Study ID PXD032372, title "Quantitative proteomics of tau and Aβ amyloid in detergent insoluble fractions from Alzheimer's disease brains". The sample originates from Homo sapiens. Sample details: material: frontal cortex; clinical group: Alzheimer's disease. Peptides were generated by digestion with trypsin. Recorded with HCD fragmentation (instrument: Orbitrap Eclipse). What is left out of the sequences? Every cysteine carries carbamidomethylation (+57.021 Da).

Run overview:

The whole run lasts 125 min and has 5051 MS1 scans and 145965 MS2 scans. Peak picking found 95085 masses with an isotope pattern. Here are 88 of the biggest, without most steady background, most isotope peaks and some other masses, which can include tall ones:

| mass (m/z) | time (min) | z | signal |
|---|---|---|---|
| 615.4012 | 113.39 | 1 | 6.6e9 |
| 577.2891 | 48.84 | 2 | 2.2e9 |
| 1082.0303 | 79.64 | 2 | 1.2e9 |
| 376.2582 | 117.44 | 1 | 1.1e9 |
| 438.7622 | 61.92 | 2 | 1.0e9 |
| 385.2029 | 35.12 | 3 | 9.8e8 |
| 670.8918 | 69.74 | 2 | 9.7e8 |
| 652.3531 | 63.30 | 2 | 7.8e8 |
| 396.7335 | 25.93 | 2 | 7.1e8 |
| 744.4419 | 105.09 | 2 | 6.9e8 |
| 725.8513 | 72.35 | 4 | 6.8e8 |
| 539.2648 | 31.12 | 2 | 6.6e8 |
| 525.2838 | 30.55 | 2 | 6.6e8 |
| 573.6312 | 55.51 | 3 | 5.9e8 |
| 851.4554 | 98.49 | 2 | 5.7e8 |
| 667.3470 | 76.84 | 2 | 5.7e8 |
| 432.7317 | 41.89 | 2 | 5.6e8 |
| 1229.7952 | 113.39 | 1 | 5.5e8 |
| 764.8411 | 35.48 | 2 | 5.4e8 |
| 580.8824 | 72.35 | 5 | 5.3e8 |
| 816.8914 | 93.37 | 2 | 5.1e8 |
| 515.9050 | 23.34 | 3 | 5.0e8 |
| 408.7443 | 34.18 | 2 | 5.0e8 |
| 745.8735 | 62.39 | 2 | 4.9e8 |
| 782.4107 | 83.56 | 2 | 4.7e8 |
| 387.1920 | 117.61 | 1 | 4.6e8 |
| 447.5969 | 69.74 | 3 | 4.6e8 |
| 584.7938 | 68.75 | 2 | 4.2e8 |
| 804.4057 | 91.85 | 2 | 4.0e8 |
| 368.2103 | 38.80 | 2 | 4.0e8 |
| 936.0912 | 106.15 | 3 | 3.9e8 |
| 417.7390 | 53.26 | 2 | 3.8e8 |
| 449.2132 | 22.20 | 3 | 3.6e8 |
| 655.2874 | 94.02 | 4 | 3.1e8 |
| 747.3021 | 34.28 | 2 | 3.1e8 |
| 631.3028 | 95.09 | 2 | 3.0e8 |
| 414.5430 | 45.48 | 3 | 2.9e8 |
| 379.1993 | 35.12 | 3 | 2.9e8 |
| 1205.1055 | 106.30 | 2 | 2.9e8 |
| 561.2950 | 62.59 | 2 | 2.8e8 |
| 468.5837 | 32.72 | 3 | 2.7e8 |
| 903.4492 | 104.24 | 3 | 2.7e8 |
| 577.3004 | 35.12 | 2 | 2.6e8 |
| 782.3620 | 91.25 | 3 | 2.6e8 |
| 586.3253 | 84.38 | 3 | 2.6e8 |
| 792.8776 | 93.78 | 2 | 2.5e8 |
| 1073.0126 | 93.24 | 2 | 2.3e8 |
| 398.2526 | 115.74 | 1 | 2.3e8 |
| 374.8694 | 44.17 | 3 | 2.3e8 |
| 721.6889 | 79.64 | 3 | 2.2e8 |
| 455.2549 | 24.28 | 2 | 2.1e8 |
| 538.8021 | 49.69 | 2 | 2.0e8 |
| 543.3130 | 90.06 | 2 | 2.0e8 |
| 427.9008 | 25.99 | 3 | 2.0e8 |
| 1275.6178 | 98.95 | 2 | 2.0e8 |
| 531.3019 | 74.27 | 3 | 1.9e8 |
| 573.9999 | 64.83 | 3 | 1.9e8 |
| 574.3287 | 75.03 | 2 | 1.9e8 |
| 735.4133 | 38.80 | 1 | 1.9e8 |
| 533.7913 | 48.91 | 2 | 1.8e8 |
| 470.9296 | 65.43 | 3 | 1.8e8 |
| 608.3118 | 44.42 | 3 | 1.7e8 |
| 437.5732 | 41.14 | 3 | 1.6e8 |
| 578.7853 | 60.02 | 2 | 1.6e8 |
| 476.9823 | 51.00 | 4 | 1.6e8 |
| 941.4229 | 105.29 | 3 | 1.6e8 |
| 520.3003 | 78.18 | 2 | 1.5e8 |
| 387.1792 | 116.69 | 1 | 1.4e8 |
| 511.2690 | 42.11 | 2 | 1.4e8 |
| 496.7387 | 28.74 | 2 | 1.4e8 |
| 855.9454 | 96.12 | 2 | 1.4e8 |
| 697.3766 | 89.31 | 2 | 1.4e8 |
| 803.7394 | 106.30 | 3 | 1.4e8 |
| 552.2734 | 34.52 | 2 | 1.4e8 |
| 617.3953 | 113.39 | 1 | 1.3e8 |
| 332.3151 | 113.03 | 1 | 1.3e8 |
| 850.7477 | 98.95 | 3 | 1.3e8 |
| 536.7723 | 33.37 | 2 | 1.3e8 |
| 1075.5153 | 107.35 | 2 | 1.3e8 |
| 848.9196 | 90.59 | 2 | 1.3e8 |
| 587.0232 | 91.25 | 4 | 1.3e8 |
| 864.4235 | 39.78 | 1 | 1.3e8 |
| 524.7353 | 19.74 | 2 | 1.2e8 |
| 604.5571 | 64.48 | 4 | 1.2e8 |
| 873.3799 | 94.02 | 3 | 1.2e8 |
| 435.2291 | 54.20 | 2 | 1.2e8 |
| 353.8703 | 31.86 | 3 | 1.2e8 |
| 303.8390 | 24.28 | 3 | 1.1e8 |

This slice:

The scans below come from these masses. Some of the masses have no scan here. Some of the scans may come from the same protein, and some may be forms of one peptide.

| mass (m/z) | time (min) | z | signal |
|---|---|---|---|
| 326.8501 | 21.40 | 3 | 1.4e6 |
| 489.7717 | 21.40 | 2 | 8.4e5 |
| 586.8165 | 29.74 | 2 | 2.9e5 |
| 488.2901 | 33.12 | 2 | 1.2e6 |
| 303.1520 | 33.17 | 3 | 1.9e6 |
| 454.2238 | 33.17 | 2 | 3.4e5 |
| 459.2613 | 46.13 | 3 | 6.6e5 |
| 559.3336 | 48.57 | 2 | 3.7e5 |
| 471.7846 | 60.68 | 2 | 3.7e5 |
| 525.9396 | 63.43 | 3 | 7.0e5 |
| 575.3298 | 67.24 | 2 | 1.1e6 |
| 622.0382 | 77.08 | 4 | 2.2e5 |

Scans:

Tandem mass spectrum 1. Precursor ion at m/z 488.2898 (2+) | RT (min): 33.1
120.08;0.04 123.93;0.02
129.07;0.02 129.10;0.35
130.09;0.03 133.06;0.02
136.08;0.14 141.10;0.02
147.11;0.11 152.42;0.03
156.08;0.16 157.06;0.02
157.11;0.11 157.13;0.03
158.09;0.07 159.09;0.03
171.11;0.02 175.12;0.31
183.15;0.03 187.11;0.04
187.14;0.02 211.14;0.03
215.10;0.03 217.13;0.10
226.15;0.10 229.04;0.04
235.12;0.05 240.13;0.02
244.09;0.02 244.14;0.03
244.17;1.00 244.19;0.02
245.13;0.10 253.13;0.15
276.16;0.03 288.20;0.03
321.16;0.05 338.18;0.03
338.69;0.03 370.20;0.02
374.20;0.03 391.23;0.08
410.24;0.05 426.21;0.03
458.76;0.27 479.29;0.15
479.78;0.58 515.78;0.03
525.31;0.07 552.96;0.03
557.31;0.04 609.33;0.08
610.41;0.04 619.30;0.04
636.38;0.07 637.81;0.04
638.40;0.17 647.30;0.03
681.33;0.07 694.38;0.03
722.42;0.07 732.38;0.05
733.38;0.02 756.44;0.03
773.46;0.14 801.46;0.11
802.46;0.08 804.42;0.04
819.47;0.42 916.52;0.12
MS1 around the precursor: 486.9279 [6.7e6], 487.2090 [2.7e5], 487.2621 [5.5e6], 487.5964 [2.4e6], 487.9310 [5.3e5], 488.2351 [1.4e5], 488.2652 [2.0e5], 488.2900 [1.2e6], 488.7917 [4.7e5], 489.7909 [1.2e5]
Potential peptides:
1) RPLSALYR, probability 99%
From: RNA-binding Raly-like protein (RALYL, Q86SE5)
Ion assignments:
ion	m/z
Imm-Y	136.08
y1-H2O	157.11
y1-NH3	158.09
y1	175.12
y2-NH3	321.16
y2	338.18
y7^2+	410.24
precursor-H2O^2+	479.29
precursor-NH3^2+	479.78
b5	525.31
y5	609.33
b6	638.40
y6	722.42
a7	773.46
b7	801.46
y7-NH3	802.46
y7	819.47

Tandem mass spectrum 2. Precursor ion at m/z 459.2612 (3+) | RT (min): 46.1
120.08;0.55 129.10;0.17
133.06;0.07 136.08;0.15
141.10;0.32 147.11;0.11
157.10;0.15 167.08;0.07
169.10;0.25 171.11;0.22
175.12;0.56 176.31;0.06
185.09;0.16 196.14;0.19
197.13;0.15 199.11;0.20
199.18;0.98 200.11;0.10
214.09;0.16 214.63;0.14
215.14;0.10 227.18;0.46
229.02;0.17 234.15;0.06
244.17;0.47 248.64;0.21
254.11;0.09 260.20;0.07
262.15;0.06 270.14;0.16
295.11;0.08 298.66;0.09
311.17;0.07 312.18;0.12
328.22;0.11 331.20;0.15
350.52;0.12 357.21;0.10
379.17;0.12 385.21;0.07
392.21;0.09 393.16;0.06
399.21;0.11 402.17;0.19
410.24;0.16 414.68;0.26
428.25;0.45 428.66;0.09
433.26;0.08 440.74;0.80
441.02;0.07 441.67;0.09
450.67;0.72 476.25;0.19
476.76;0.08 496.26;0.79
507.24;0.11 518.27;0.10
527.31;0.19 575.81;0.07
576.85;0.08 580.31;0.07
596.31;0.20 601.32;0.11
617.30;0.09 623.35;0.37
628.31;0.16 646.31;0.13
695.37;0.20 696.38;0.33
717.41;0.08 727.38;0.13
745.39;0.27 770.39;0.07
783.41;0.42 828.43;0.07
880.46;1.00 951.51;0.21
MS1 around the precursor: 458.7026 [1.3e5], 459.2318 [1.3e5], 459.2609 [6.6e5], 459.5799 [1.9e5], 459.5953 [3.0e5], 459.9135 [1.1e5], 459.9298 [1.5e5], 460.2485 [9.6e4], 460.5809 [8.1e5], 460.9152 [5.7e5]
Potential peptides:
1) LITPAPSSLPHSR, probability 99%
From: Sorbin and SH3 domain-containing protein 1 (SORBS1, Q9BX66)
Ion assignments:
ion	m/z
y1	175.12
a2	199.18
y3^2+	200.11
b2	227.18
y4^2+	248.64
y2	262.15
internal TPA	270.14
b3	328.22
y7^2+	392.21
y3	399.21
y8^2+	440.74
y9^2+	476.25
y4	496.26
y6	696.38
y7	783.41
y8	880.46
y9	951.51

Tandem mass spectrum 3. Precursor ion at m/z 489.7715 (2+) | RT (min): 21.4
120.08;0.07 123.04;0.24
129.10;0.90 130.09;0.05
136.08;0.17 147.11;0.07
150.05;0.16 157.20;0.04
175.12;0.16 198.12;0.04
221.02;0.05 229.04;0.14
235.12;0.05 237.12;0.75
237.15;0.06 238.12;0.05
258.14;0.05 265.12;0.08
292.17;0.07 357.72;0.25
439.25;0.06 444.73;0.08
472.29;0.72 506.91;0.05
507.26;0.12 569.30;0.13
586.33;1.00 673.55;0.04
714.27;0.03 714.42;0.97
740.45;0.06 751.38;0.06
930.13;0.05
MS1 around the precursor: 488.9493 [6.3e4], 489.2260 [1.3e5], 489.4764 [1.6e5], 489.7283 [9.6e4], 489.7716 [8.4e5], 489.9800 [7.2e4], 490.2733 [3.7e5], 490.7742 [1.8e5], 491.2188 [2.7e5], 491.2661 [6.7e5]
Potential peptides:
1) TYKNPSLR, probability 99%
From: Adenylyl cyclase-associated protein 2 (CAP2, P40123)
Ion assignments:
ion	m/z
Imm-Y	136.08
y1	175.12
a2	237.12
b2	265.12
internal YK	292.17
y6^2+	357.72
y7^2+	439.25
y4	472.29
b4	507.26
y5-NH3	569.30
y5	586.33
y6	714.42

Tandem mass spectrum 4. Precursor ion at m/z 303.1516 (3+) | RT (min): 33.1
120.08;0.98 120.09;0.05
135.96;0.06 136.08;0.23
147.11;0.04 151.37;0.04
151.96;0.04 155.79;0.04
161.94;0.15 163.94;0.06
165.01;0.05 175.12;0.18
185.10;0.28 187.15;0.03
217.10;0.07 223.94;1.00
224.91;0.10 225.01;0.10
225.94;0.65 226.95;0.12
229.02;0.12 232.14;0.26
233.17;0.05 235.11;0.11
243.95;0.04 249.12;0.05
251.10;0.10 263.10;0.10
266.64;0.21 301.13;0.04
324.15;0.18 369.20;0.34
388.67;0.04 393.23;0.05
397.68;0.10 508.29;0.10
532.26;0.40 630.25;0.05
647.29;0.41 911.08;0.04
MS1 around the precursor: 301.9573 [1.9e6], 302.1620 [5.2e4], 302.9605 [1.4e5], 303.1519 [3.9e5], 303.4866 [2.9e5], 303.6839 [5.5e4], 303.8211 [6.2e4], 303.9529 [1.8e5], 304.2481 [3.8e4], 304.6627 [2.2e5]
Potential peptides:
1) LFDYHGR, probability 99%
From: RNA-binding Raly-like protein (RALYL, Q86SE5)
Ion assignments:
ion	m/z
Imm-F	120.08
Imm-Y	136.08
y1	175.12
y3^2+	185.10
y2	232.14
a2	233.17
internal FD-CO	235.11
internal FD	263.10
y4^2+	266.64
internal YH	301.13
y5^2+	324.15
y3	369.20
y6-H2O^2+	388.67
y6^2+	397.68
y4	532.26
y5-NH3	630.25
y5	647.29

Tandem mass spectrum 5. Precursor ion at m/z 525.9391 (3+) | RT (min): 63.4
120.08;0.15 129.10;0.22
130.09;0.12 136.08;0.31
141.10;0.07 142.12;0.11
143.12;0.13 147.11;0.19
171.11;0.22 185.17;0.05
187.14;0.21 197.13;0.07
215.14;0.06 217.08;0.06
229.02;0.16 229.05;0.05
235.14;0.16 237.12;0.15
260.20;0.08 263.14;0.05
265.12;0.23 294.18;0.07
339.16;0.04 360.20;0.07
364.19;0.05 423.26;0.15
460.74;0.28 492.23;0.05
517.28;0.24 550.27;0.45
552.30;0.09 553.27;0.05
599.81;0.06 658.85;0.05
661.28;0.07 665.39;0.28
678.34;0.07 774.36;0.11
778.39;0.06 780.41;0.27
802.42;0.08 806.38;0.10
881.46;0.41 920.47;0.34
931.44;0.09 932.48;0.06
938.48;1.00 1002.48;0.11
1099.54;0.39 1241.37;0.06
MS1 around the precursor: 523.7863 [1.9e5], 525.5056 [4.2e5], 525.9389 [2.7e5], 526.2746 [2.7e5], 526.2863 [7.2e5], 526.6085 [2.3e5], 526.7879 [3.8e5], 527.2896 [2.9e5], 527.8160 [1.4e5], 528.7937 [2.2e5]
Potential peptides:
1) ITYVPAEHLEEFK, probability 99%
From: Multiple PDZ domain protein (MPDZ, O75970)
Ion assignments:
ion	m/z
Imm-F	120.08
y1-H2O	129.10
y1-NH3	130.09
Imm-Y	136.08
y1	147.11
a2	187.14
b2-H2O	197.13
b2	215.14
y2	294.18
internal TYV	364.19
y9^2+	550.27
y10^2+	599.81
y6	802.42
y7	931.44
y8	1002.48
y9	1099.54
Apparently also in the isolation window: LGTDLEYLK/2 at m/z 526.29, with b2 171.11, y2 260.20, y3 423.26, y4 552.30, y5 665.39, y6 780.41, y7 881.46, y8 938.48

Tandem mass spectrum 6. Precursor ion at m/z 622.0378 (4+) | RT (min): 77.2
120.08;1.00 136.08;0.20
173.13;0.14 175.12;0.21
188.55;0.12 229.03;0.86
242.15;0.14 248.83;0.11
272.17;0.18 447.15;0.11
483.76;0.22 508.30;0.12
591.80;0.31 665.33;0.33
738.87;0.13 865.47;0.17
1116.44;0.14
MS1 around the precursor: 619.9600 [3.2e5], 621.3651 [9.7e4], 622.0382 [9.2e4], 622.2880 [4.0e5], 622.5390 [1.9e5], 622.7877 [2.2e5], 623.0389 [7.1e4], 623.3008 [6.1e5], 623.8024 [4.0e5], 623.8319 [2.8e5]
Potential peptides:
1) INDDDSFTTFFSETGN(deam)GKHVPR, probability 85%
From: Tubulin alpha-8 chain (TUBA8, Q9NY65)
Ion assignments:
ion	m/z
Imm-F	120.08
y1	175.12
y2	272.17
y9^2+	483.76
y4	508.30
y11^2+	591.80
y12^2+	665.33
y13^2+	738.87
y8	865.47

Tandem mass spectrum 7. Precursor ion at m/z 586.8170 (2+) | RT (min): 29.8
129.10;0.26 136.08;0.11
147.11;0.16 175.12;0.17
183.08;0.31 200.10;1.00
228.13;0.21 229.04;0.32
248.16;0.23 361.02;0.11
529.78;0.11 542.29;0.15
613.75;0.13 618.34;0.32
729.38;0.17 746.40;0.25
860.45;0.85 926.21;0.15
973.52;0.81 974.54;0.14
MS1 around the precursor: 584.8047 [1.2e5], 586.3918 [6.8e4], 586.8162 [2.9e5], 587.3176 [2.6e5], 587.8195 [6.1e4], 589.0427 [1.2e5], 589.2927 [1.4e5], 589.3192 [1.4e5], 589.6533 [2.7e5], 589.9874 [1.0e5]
Potential peptides:
1) AQLNQGEAITK, probability 99%
From: Adenylyl cyclase-associated protein 2 (CAP2, P40123)
Ion assignments:
ion	m/z
y1-H2O	129.10
y1	147.11
b2-NH3	183.08
b2	200.10
internal LN	228.13
y2	248.16
y10-H2O^2+	542.29
y6	618.34
y7-NH3	729.38
y7	746.40
y8	860.45
y9	973.52

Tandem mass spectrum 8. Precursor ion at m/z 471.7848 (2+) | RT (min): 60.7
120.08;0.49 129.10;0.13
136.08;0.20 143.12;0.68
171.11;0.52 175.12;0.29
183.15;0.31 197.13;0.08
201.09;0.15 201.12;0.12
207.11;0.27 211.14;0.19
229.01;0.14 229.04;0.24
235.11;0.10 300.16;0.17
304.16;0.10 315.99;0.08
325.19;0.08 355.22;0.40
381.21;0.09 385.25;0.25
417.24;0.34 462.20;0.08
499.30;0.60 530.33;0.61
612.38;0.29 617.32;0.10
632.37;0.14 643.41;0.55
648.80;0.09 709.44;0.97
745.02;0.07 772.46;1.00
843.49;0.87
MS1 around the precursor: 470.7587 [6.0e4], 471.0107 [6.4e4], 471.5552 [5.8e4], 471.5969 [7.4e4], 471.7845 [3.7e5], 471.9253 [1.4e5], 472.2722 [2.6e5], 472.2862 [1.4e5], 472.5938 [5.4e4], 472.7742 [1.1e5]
Potential peptides:
1) VAELLLER, probability 99%
From: Ankyrin-1 (ANK1, P16157) (or a close relative)
Ion assignments:
ion	m/z
a2	143.12
b2	171.11
y1	175.12
internal AE	201.09
b3	300.16
y2	304.16
y3	417.24
y4	530.33
y5	643.41
y6	772.46
y7	843.49

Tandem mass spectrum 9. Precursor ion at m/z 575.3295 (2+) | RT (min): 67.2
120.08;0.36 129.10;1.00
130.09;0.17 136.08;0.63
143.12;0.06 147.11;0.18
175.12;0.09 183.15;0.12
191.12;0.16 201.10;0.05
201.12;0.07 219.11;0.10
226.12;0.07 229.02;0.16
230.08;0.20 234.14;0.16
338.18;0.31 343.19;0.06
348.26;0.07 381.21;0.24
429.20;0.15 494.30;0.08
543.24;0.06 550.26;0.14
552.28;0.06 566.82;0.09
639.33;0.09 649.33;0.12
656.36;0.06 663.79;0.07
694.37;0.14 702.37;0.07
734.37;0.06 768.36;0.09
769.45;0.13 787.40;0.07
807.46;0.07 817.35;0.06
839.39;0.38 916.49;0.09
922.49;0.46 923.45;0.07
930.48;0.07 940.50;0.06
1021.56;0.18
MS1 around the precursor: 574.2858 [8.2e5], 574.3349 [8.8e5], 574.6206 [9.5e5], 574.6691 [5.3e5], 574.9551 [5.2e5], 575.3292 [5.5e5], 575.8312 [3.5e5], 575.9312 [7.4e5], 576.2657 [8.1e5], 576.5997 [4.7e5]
Potential peptides:
1) KVDIEAIFSK, probability 99%
From: RNA-binding Raly-like protein (RALYL, Q86SE5)
Ion assignments:
ion	m/z
Imm-F	120.08
y1-H2O	129.10
y1-NH3	130.09
y1	147.11
y2	234.14
b3	343.19
y3	381.21
internal DIEA	429.20
y4	494.30
precursor-NH3^2+	566.82
b6-NH3	639.33
b6	656.36
y6	694.37
b7	769.45
y7	807.46
y8	922.49
y9	1021.56

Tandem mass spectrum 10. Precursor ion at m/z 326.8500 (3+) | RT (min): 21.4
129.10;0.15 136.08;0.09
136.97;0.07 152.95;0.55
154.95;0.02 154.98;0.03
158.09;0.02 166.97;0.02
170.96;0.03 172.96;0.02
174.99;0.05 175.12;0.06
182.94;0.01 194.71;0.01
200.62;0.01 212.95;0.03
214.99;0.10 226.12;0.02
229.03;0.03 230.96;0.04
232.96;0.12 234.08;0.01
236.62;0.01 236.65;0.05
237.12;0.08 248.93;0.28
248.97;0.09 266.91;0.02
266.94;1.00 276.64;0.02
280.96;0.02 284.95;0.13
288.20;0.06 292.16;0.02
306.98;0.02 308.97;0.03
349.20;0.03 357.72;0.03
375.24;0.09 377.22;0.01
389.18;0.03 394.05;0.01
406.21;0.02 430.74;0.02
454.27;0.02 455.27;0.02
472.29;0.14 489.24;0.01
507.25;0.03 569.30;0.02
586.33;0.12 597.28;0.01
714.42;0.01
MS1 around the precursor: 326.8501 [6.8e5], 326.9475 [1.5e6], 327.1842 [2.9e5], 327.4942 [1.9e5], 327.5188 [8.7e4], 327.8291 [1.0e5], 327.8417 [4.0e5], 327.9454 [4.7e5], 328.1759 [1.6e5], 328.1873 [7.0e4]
Same neutral mass as scan 3, in a different charge state and at about the same time. The peaks in common include that scan's b4, y1, y4, y5, y6 and y6^2+.
Potential peptides:
1) TYKNPSLR, probability 99%
From: Adenylyl cyclase-associated protein 2 (CAP2, P40123)
Ion assignments:
ion	m/z
Imm-Y	136.08
y1-NH3	158.09
y1	175.12
y4^2+	236.65
a2	237.12
y2	288.20
y6-NH3^2+	349.20
y6^2+	357.72
y3	375.24
internal YKN	406.21
y7-NH3^2+	430.74
y4-H2O	454.27
y4	472.29
b4-H2O	489.24
b4	507.25
y5-NH3	569.30
y5	586.33
y6	714.42

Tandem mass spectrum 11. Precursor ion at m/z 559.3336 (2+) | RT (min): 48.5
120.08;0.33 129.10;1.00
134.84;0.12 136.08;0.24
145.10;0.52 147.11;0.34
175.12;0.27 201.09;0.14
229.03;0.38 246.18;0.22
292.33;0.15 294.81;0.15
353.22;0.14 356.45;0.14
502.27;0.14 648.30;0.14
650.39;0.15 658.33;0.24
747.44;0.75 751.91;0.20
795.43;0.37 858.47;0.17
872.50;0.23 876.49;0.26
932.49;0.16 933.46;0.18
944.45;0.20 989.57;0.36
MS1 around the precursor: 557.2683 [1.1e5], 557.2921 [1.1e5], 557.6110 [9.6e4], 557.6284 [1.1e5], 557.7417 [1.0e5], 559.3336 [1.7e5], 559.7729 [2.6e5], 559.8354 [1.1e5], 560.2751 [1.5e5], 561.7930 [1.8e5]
Potential peptides:
1) KLEPSGIFVK, probability 99%
From: Multiple PDZ domain protein (MPDZ, O75970)
Ion assignments:
ion	m/z
Imm-F	120.08
y1-H2O	129.10
y1	147.11
y2	246.18
b3-H2O	353.22
internal PSGIF	502.27
y6	650.39
y7	747.44
y8-H2O	858.47
b8	872.50
y8	876.49
y9	989.57

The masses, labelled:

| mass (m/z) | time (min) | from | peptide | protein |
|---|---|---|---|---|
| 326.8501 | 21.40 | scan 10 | TYKNPSLR | CAP2 |
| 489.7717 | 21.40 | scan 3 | TYKNPSLR | CAP2 |
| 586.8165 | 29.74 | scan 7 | AQLNQGEAITK | CAP2 |
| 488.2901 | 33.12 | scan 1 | RPLSALYR | RALYL |
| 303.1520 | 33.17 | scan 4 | LFDYHGR | RALYL |
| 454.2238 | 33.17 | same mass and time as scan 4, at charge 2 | LFDYHGR | RALYL |
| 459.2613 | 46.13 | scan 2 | LITPAPSSLPHSR | SORBS1 |
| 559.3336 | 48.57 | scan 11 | KLEPSGIFVK | MPDZ |
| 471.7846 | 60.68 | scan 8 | VAELLLER | ANK1 (or a close relative) |
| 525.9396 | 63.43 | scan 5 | ITYVPAEHLEEFK | MPDZ |
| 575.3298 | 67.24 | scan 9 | KVDIEAIFSK | RALYL |
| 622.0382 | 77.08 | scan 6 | INDDDSFTTFFSETGN(deam)GKHVPR | TUBA8 |

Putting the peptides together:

- Scans 1, 4 and 9: 3 peptides of RNA-binding Raly-like protein (RALYL, Q86SE5). These scans cover residues 35-44, 104-111 and 139-145 of its 291 residues.
- Scans 3, 7 and 10: 2 peptides of Adenylyl cyclase-associated protein 2 (CAP2, P40123). These scans cover residues 265-275 and 286-293 of its 477 residues.
- Scans 5 and 11: 2 peptides of Multiple PDZ domain protein (MPDZ, O75970). These scans cover residues 399-408 and 1086-1098 of its 2070 residues.